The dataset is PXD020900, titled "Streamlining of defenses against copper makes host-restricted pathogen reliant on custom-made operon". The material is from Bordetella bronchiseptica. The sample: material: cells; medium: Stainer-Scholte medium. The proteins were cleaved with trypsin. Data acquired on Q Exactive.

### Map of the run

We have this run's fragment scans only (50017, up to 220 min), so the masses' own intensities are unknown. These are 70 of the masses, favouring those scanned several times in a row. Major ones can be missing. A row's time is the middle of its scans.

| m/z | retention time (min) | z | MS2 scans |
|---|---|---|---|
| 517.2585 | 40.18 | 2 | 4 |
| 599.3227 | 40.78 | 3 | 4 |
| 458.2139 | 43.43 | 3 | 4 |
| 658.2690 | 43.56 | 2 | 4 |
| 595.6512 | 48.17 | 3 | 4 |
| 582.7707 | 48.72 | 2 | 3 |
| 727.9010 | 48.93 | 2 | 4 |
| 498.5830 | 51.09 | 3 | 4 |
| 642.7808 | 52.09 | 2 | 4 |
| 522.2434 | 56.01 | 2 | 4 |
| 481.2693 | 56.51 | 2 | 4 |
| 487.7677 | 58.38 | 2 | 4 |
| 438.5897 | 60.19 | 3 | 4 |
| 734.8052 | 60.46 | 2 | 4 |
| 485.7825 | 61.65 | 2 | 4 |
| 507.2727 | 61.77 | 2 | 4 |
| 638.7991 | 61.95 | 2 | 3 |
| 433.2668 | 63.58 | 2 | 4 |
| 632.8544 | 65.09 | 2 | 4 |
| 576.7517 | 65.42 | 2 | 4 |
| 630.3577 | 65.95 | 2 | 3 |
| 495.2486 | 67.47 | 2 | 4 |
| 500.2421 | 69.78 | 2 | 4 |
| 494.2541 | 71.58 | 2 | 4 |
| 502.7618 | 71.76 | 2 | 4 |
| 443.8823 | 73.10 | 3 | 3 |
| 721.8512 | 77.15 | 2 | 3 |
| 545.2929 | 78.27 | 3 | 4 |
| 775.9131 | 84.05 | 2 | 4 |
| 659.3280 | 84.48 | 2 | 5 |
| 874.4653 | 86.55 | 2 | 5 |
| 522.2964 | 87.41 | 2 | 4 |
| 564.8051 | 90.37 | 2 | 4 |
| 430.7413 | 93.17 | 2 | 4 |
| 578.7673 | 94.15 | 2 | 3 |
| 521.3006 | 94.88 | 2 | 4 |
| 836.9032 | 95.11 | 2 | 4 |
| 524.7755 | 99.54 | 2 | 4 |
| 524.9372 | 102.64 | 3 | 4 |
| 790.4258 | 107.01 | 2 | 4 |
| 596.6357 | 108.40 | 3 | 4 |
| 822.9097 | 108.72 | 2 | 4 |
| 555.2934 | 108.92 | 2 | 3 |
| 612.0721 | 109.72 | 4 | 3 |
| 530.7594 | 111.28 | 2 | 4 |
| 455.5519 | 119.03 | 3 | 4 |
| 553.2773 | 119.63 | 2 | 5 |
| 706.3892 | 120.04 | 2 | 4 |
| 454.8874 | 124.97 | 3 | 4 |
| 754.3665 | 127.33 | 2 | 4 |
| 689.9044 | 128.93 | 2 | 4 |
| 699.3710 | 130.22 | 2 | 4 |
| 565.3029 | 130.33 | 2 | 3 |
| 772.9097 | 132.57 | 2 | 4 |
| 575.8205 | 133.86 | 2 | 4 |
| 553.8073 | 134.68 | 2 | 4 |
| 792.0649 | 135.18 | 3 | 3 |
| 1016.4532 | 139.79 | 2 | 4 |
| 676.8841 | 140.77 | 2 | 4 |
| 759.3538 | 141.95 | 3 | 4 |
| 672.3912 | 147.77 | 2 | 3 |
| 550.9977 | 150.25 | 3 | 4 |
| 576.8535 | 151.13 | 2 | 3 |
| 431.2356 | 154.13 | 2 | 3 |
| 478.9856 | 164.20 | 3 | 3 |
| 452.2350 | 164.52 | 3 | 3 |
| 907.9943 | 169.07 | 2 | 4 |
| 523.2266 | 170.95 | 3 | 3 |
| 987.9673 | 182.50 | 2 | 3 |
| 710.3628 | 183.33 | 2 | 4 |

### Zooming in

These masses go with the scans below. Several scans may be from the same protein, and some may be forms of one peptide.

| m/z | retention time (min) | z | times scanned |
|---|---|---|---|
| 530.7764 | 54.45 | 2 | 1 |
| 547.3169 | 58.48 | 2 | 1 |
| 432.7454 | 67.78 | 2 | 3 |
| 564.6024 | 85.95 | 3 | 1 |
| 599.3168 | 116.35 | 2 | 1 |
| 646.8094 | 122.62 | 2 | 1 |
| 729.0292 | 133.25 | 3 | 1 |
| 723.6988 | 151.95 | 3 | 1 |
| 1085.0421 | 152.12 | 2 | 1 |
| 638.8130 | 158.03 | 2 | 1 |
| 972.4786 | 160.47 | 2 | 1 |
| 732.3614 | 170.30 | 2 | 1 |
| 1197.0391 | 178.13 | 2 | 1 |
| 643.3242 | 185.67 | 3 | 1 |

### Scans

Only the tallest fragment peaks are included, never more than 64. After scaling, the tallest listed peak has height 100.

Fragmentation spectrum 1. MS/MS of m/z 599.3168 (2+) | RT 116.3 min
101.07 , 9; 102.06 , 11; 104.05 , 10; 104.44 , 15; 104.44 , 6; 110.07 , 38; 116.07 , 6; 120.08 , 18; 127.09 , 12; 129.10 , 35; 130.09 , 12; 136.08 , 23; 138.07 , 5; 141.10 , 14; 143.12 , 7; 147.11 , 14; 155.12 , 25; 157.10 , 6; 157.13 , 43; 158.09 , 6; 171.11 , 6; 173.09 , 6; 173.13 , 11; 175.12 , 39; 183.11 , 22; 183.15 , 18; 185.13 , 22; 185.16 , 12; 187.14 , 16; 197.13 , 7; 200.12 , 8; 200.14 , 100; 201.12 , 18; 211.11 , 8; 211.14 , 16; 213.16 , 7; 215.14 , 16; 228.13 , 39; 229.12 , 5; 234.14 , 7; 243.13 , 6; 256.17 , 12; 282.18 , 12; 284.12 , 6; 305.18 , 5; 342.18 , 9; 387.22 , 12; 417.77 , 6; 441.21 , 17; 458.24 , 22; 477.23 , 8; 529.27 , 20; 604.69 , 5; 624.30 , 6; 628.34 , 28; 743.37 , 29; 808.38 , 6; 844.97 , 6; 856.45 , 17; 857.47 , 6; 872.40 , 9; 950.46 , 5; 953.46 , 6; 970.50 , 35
Peptide: NINLDVAPGER
Probability: 99%
Fragment assignments: 102.06 = E immonium; 158.09 = y1-NH3+; 175.12 = y1+; 200.14 = a2+; 211.11 = b2-NH3+; 228.13 = b2+; 284.12 = int. PGE; 342.18 = b3+; 441.21 = y4-NH3+; 458.24 = y4+; 529.27 = y5+; 628.34 = y6+; 743.37 = y7+; 856.45 = y8+; 953.46 = y9-NH3+; 970.50 = y9+
Probable co-eluting peptide: AIAATM(+15.99)FGDASK/2 at m/z 599.79, with 147.11 = y1+; 185.13 = b2+; 234.14 = y2+; 256.17 = b3+; 305.18 = y3+; 477.23 = y5+; 624.30 = y6+

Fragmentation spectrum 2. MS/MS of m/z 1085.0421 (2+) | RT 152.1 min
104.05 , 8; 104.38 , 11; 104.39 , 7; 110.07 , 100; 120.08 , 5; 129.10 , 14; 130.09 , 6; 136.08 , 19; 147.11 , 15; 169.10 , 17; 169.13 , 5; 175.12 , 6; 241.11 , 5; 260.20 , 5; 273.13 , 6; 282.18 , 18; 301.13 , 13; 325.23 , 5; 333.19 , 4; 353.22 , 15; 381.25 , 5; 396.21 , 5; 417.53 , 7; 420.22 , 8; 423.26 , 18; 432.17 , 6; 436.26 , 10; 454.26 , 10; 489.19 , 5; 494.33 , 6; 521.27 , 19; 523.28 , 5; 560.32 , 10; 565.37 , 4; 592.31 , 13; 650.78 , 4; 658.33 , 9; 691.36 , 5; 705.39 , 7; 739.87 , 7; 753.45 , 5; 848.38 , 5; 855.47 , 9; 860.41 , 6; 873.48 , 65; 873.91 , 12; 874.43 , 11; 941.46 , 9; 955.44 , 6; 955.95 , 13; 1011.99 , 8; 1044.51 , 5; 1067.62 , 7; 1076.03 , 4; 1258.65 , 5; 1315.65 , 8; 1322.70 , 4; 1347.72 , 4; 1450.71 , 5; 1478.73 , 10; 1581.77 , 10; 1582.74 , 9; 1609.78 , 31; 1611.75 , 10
Peptide: TGEQFERPVTIGYMHYLK
Probability: 99%
Fragment assignments: 104.05 = M immonium; 110.07 = H immonium; 120.08 = F immonium; 129.10 = y1-H2O+; 130.09 = y1-NH3+; 136.08 = Y immonium; 147.11 = y1+; 260.20 = y2+; 273.13 = int. HY-CO; 301.13 = int. HY; 423.26 = y3+; 432.17 = int. YMH; 489.19 = int. GYMH; 560.32 = y4+; 658.33 = b12++; 691.36 = y5+; 739.87 = b13++; 848.38 = b7+; 873.91 = b15++; 955.44 = b16++; 955.95 = b16++ M+1; 1011.99 = b17++; 1044.51 = b9+; 1076.03 = prec-H2O++; 1258.65 = b11+; 1315.65 = b12+; 1478.73 = b13+; 1581.77 = a14+; 1609.78 = b14+

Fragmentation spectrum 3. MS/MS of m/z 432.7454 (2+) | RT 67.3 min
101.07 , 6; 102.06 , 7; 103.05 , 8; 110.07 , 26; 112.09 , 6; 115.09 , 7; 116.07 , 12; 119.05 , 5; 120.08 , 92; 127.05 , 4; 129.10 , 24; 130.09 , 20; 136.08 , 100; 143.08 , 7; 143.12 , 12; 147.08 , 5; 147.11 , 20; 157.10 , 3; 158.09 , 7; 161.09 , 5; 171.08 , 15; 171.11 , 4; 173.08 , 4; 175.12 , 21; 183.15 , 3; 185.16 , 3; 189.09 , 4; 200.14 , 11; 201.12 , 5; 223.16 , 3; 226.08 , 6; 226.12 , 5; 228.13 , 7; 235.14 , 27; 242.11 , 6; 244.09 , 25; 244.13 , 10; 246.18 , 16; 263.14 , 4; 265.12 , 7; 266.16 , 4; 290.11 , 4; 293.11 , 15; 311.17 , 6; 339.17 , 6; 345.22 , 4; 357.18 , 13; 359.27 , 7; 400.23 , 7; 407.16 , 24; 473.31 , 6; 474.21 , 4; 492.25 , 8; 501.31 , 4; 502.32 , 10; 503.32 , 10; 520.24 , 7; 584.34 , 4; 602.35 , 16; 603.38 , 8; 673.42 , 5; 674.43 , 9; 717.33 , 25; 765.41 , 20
Peptide: VYENIVK
Probability: 99%
Fragment assignments: 102.06 = E immonium; 129.10 = y1-H2O+; 130.09 = y1-NH3+; 136.08 = Y immonium; 147.11 = y1+; 235.14 = a2+; 246.18 = y2+; 263.14 = b2+; 339.17 = int. ENI-H2O; 357.18 = int. ENI; 359.27 = y3+; 407.16 = int. YEN; 473.31 = y4+; 520.24 = int. YENI; 584.34 = y5-H2O+; 602.35 = y5+; 765.41 = y6+

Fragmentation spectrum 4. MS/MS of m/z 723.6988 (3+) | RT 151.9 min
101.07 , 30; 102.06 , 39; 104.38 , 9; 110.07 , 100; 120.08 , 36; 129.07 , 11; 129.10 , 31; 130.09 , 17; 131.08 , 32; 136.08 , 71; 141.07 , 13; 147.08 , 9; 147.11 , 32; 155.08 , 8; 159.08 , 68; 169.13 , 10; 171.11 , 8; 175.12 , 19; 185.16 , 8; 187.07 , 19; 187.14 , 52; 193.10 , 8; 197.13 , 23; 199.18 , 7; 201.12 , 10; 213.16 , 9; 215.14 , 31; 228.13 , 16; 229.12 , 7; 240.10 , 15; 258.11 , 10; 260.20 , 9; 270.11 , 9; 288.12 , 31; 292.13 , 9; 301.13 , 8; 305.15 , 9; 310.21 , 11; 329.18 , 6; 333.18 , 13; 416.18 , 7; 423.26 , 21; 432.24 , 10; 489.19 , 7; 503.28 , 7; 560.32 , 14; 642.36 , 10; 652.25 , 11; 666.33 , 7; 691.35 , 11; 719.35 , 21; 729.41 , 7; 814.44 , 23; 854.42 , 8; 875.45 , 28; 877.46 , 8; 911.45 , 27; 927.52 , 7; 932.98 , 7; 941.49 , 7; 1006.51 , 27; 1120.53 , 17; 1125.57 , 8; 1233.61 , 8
The same neutral mass as scan 2, at another charge and at about the same time. The peaks in common include scan 2's y1+, y2+, y3+ and y4+.
Peptide: TGEQFERPVTIGYMHYLK
Probability: 99%
Fragment assignments: 101.07 = Q immonium; 102.06 = E immonium; 110.07 = H immonium; 120.08 = F immonium; 129.10 = y1-H2O+; 130.09 = y1-NH3+; 131.08 = a2+; 136.08 = Y immonium; 141.07 = b2-H2O+; 147.11 = y1+; 159.08 = b2+; 169.13 = int. PV-CO; 171.11 = int. IG; 187.07 = int. GE; 197.13 = int. PV; 201.12 = int. VT; 240.10 = int. EQ-H2O; 258.11 = int. EQ; 260.20 = y2+; 270.11 = b3-H2O+; 288.12 = b3+; 301.13 = int. HY; 416.18 = b4+; 423.26 = y3+; 489.19 = int. GYMH; 560.32 = y4+; 854.42 = y6+; 877.46 = y14++; 911.45 = y7+; 941.49 = y15++; 1125.57 = y9+
Probable co-eluting peptide: ITLNMGVSEAVADK/2 at m/z 724.38, with 215.14 = b2+; 333.18 = y3+; 503.28 = y5+; 875.45 = y9+; 1120.53 = y11+; 1233.61 = y12+

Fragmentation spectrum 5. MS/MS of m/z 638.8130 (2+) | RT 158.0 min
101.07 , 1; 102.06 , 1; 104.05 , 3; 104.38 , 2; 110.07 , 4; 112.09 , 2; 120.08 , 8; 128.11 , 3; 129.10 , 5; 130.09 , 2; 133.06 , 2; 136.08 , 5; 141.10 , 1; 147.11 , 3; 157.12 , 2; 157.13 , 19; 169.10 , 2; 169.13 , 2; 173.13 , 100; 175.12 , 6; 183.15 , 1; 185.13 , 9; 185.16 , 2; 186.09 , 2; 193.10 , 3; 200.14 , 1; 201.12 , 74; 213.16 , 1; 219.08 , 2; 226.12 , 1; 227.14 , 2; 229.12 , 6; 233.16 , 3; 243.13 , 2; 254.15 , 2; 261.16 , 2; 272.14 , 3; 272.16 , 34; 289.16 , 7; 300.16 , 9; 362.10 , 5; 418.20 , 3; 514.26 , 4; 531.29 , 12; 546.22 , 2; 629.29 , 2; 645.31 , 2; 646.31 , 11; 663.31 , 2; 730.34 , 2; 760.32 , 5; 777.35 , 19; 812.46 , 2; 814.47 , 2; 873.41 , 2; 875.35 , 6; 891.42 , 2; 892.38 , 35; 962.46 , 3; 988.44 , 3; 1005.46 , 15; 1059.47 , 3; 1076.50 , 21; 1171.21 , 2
Peptide: SLALDMDLERN
Probability: 99%
Fragment assignments: 102.06 = E immonium; 104.05 = M immonium; 112.09 = R-NH3 immonium; 133.06 = y1+; 157.13 = int. LA-CO; 173.13 = a2+; 185.13 = int. LA; 201.12 = b2+; 229.12 = int. LD; 243.13 = int. LE; 254.15 = b3-H2O+; 272.14 = y2-NH3+; 272.16 = b3+; 289.16 = y2+; 300.16 = int. ALD; 362.10 = int. DMD; 418.20 = y3+; 514.26 = y4-NH3+; 531.29 = y4+; 629.29 = y5-NH3+; 646.31 = y5+; 760.32 = y6-NH3+; 777.35 = y6+; 875.35 = y7-NH3+; 892.38 = y7+; 988.44 = y8-NH3+; 1005.46 = y8+; 1059.47 = y9-NH3+; 1076.50 = y9+

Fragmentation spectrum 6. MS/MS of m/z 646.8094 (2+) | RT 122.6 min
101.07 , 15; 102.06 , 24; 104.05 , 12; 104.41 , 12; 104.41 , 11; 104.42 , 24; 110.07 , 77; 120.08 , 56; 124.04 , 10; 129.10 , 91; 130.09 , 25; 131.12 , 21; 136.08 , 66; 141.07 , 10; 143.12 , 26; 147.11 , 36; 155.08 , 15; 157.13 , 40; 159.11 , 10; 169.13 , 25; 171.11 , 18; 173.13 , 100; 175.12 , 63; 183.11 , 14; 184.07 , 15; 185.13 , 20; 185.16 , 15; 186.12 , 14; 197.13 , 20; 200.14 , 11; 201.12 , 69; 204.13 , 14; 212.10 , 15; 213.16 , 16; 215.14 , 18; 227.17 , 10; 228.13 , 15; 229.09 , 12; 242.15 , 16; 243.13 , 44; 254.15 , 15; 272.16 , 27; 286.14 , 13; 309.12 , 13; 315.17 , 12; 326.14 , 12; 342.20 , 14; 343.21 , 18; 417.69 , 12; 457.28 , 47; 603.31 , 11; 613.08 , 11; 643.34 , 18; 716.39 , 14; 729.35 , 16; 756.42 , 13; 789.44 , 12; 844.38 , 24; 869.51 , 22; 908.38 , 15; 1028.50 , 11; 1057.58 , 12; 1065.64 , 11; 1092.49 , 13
Against scan 5, this peptide measures about 15.99 Da heavier. The peaks in common include that scan's b2+ and b3+. Shifted by that mass: that scan's y7+ to 908.38, y9+ to 1092.49.
Peptide: SLALDM(+15.99)DLERN
Probability: 90%
Fragment assignments: 102.06 = E immonium; 104.05 = M immonium; 173.13 = a2+; 183.11 = b2-H2O+; 201.12 = b2+; 254.15 = b3-H2O+; 272.16 = b3+; 844.38 = y7-CH4SO+; 908.38 = y7+; 1028.50 = y9-CH4SO+; 1092.49 = y9+

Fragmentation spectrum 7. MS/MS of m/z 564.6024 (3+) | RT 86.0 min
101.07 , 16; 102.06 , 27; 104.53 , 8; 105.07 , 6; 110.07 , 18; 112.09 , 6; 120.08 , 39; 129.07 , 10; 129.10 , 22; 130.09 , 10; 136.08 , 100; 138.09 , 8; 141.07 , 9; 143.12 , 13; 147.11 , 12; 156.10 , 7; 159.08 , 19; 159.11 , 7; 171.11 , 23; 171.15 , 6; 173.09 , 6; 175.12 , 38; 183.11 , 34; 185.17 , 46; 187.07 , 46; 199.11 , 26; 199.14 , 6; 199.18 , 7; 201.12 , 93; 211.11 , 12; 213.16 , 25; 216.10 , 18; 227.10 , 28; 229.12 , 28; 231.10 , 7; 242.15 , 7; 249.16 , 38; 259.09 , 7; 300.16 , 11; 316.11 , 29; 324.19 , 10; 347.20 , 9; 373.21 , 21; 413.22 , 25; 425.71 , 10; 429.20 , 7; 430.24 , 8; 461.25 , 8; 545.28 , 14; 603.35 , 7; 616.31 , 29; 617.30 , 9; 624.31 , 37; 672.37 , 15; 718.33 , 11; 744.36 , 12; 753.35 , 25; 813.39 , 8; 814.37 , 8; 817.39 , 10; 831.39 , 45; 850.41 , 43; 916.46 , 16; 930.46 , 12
Peptide: no reliable match
Several fragments fit a peptide of similar m/z: YLPEYNATR/2 at m/z 563.78, with 175.12 = y1+; 347.20 = y3+; 461.25 = y4+; 624.31 = y5+; 753.35 = y6+; 850.41 = y7+

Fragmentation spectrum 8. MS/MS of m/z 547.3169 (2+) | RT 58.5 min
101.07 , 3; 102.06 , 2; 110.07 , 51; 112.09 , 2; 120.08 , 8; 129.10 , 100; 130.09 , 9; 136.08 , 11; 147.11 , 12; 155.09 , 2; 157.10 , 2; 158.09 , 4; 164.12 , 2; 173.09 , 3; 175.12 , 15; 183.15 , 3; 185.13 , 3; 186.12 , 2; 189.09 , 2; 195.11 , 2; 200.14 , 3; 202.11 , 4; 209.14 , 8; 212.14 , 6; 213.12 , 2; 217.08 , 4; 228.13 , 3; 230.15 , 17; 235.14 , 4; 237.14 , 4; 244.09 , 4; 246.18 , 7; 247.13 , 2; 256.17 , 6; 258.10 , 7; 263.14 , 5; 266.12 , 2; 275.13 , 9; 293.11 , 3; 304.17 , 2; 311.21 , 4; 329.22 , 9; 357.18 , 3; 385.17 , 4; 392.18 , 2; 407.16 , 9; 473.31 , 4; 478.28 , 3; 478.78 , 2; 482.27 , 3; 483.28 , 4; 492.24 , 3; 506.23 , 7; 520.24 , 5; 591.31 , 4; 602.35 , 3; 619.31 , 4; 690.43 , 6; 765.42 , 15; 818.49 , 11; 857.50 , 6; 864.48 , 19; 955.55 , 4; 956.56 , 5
Relative to scan 3, this peptide measures about 229.14 Da heavier. Shared peaks include scan 3's y1+, y2+, y4+, y5+ and y6+.
Peptide: TKVYENIVK
Probability: 99%
Fragment assignments: 102.06 = E immonium; 129.10 = y1-H2O+; 130.09 = y1-NH3+; 136.08 = Y immonium; 147.11 = y1+; 212.14 = b2-H2O+; 213.12 = b2-NH3+; 230.15 = b2+; 246.18 = y2+; 311.21 = b3-H2O+; 329.22 = b3+; 357.18 = int. ENI; 392.18 = int. VYE; 407.16 = int. YEN; 473.31 = y4+; 506.23 = int. VYEN; 520.24 = int. YENI; 602.35 = y5+; 765.42 = y6+; 864.48 = y7+

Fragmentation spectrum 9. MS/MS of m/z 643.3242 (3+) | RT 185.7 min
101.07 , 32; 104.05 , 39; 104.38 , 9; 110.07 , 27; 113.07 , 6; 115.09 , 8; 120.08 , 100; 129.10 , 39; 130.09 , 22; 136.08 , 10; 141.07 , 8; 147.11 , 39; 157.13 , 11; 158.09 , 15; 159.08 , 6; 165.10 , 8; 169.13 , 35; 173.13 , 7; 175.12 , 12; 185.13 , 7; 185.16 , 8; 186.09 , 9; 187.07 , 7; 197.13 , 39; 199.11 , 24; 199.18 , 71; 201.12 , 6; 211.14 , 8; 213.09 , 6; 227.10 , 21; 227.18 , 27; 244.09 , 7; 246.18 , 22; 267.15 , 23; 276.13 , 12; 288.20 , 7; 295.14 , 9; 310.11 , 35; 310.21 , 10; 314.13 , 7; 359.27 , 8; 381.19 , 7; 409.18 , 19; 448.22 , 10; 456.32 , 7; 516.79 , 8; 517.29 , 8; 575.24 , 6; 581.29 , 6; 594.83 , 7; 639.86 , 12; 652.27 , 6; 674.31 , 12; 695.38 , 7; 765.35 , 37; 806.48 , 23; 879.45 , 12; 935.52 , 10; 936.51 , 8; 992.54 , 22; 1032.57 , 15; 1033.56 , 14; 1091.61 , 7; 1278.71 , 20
Peptide: GDHVIDAGMPESFNVLVK
Probability: 99%
Fragment assignments: 104.05 = M immonium; 110.07 = H immonium; 120.08 = F immonium; 129.10 = y1-H2O+; 130.09 = y1-NH3+; 147.11 = y1+; 244.09 = int. DAG; 246.18 = y2+; 310.11 = b3+; 314.13 = int. PES; 359.27 = y3+; 381.19 = a4+; 409.18 = b4+; 448.22 = int. SFNV; 516.79 = y9++; 517.29 = y9++ M+1; 575.24 = int. PESFN; 674.31 = int. PESFNV; 765.35 = b8+; 806.48 = y7+; 935.52 = y8+; 1032.57 = y9+

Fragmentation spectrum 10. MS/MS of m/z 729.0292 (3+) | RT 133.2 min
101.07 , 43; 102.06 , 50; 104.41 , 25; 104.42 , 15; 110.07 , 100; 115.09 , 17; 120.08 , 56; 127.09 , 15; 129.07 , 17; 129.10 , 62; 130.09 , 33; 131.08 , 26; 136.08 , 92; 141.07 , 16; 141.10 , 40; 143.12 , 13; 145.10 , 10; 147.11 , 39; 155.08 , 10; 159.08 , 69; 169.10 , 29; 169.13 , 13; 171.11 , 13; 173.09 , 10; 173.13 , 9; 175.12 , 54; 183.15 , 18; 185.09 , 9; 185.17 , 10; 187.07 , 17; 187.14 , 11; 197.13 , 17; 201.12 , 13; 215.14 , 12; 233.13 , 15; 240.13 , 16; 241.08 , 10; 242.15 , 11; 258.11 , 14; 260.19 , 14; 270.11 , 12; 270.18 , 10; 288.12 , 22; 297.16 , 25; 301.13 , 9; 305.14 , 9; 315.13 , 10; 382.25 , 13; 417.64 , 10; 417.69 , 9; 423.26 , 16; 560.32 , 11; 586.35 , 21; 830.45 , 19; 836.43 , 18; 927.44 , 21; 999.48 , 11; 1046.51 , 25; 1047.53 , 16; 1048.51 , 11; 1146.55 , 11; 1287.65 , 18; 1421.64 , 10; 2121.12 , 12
Compared with scan 4, the neutral mass is about 15.99 Da heavier. Recurring here: that scan's b2+, b3+, y1+, y2+, y3+ and y4+. Moved by the same mass: that scan's y7+ to 927.44.
Peptide: TGEQFERPVTIGYM(+15.99)HYLK
Probability: 90%
Fragment assignments: 101.07 = Q immonium; 102.06 = E immonium; 110.07 = H immonium; 120.08 = F immonium; 129.10 = y1-H2O+; 130.09 = y1-NH3+; 131.08 = a2+; 136.08 = Y immonium; 141.07 = b2-H2O+; 147.11 = y1+; 159.08 = b2+; 260.19 = y2+; 270.11 = b3-H2O+; 288.12 = b3+; 315.13 = int. GEQ; 423.26 = y3+; 560.32 = y4+; 927.44 = y7+

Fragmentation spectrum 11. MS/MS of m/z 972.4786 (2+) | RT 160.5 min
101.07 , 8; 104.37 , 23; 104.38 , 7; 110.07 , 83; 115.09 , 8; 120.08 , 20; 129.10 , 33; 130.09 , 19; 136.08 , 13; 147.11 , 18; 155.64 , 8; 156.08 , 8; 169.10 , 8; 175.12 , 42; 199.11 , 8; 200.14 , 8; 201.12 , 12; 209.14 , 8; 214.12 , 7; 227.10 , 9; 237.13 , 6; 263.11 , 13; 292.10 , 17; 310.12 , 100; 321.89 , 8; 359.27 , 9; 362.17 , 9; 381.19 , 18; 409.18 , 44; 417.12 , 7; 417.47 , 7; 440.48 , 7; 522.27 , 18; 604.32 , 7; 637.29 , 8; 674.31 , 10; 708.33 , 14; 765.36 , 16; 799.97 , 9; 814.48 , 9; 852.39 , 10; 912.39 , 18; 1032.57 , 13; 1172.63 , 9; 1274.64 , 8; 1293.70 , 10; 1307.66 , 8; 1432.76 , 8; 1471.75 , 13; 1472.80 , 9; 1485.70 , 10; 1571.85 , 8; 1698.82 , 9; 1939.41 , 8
Relative to scan 9, the neutral mass is about 15.99 Da heavier. Recurring here: scan 9's b3+, b4+, b8+, y1+, y3+ and y9+.
Peptide: GDHVIDAGM(+15.99)PESFNVLVK
Probability: 99%
Fragment assignments: 110.07 = H immonium; 120.08 = F immonium; 129.10 = y1-H2O+; 130.09 = y1-NH3+; 147.11 = y1+; 199.11 = int. PE-CO; 209.14 = int. HV-CO; 214.12 = int. NV; 227.10 = int. PE; 237.13 = int. HV; 292.10 = b3-H2O+; 310.12 = b3+; 359.27 = y3+; 381.19 = a4+; 409.18 = b4+; 522.27 = b5+; 637.29 = b6+; 708.33 = b7+; 765.36 = b8+; 912.39 = b9+; 1032.57 = y9+; 1172.63 = y11-CH4SO+; 1307.66 = y12+

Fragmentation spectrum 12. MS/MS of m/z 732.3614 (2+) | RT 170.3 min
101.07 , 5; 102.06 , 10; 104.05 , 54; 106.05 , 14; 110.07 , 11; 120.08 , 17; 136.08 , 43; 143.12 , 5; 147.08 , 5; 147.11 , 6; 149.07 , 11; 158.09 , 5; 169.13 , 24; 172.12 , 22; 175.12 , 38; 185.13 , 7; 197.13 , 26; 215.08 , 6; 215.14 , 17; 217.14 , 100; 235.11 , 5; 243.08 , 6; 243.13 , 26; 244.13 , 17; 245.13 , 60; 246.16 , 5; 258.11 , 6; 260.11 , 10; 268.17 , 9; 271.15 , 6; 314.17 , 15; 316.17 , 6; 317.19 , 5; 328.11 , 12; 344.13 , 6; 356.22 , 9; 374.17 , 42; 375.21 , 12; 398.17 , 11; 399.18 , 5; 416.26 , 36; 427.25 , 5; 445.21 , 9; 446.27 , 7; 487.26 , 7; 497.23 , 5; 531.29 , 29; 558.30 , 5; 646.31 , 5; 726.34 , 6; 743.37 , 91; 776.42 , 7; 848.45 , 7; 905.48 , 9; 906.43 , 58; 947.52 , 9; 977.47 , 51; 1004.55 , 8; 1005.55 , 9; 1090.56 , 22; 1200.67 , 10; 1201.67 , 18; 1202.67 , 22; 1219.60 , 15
Peptide: MLELAYPDDVAAR
Probability: 99%
Fragment assignments: 102.06 = E immonium; 104.05 = M immonium; 136.08 = Y immonium; 158.09 = y1-NH3+; 175.12 = y1+; 185.13 = int. LA; 215.14 = int. LE-CO; 217.14 = a2+; 235.11 = int. AY; 243.13 = int. LE; 245.13 = b2+; 246.16 = y2+; 314.17 = int. ELA; 317.19 = y3+; 328.11 = int. PDD; 356.22 = int. LEL; 374.17 = b3+; 416.26 = y4+; 427.25 = int. LELA; 445.21 = y8-NH3++; 487.26 = b4+; 531.29 = y5+; 558.30 = b5+; 646.31 = y6+; 726.34 = y7-NH3+; 743.37 = y7+; 906.43 = y8+; 977.47 = y9+; 1090.56 = y10+; 1219.60 = y11+

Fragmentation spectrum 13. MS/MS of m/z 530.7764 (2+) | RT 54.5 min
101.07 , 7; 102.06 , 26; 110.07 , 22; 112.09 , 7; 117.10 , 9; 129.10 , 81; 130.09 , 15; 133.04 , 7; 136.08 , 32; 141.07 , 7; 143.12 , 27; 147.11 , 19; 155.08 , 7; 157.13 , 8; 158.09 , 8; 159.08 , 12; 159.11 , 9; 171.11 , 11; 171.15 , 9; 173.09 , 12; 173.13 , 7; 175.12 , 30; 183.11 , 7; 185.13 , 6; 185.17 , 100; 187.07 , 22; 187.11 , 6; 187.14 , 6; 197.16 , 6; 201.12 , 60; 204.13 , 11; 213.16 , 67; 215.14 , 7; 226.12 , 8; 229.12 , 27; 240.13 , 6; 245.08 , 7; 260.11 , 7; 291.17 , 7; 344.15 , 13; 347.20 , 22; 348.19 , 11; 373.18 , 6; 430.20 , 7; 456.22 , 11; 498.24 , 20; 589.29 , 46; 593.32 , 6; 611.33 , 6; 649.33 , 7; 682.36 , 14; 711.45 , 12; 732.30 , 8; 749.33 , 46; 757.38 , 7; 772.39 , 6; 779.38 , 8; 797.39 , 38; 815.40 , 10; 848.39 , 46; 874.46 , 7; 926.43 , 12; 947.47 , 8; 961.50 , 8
Peptide: IVVC(+57.02)GPSGSGK
Probability: 85%
Next best: LVVC(+57.02)GPSGSGK [10%]
I/L variants: identical fragment masses.
Fragment assignments (best match): 129.10 = y1-H2O+; 130.09 = y1-NH3+; 133.04 = C(cam) immonium; 147.11 = y1+; 185.17 = a2+; 187.11 = y2-NH3+; 204.13 = y2+; 213.16 = b2+; 291.17 = y3+; 348.19 = y4+; 589.29 = y7+; 732.30 = y8-NH3+; 749.33 = y8+; 848.39 = y9+; 947.47 = y10+

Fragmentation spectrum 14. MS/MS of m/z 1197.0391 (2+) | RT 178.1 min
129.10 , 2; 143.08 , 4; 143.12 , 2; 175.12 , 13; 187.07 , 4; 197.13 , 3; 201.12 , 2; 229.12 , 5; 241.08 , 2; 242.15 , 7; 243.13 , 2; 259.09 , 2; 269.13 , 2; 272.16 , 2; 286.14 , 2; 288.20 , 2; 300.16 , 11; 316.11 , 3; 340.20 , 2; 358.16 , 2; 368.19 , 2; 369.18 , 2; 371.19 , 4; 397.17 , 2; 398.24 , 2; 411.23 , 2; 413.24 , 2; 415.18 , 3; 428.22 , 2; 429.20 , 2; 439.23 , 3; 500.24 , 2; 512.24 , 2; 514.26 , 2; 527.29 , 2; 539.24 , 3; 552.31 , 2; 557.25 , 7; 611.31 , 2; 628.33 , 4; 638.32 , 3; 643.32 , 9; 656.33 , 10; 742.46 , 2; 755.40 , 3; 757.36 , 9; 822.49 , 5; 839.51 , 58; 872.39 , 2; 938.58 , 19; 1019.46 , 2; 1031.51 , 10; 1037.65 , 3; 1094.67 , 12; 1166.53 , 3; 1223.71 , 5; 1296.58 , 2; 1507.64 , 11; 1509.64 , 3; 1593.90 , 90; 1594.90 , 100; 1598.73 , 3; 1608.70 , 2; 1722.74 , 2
Peptide: GEIIEQNTPDEFFDNPQNER at M+1
Probability: 90%
Fragment assignments: 175.12 = y1+; 187.07 = b2+; 272.16 = a3+; 300.16 = b3+; 413.24 = b4+; 643.32 = y5+; 757.36 = y6+; 872.39 = y7+; 1019.46 = y8+; 1166.53 = y9+; 1507.64 = y12+; 1608.70 = y13+; 1722.74 = y14+

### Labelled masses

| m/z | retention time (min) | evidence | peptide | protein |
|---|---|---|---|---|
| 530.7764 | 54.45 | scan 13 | IVVC(+57.02)GPSGSGK | N-acetyltransferase YedL (A0ABR4RIA2) |
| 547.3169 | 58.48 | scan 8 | TKVYENIVK | rpoB |
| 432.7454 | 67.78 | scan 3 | VYENIVK | rpoB |
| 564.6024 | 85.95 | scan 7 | unassigned | - |
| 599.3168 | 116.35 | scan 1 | NINLDVAPGER | N-acetyltransferase YedL (A0ABR4RIA2) |
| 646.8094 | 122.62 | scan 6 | SLALDM(+15.99)DLERN | rpoB |
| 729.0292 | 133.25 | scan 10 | TGEQFERPVTIGYM(+15.99)HYLK | rpoB |
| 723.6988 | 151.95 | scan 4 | TGEQFERPVTIGYMHYLK | rpoB |
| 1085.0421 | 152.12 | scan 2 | TGEQFERPVTIGYMHYLK | rpoB |
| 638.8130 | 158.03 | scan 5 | SLALDMDLERN | rpoB |
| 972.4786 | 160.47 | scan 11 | GDHVIDAGM(+15.99)PESFNVLVK | rpoB |
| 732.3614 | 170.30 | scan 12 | MLELAYPDDVAAR | rpoB |
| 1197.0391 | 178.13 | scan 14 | GEIIEQNTPDEFFDNPQNER at M+1 | N-acetyltransferase YedL (A0ABR4RIA2) |
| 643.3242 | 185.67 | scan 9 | GDHVIDAGMPESFNVLVK | rpoB |

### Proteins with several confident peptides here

- Scans 1, 13 and 14: 3 peptides of N-acetyltransferase YedL (L490_4268, A0ABR4RIA2). These scans cover residues 23-44 and 217-236 of its 246 residues.
- Scans 2, 3, 4, 5, 6, 8, 9, 10, 11 and 12: 6 peptides of DNA-directed RNA polymerase subunit beta (rpoB, Q7WRD9). These scans cover residues 1216-1228, 1245-1262, 1330-1356 and 1360-1370 of its 1370 residues.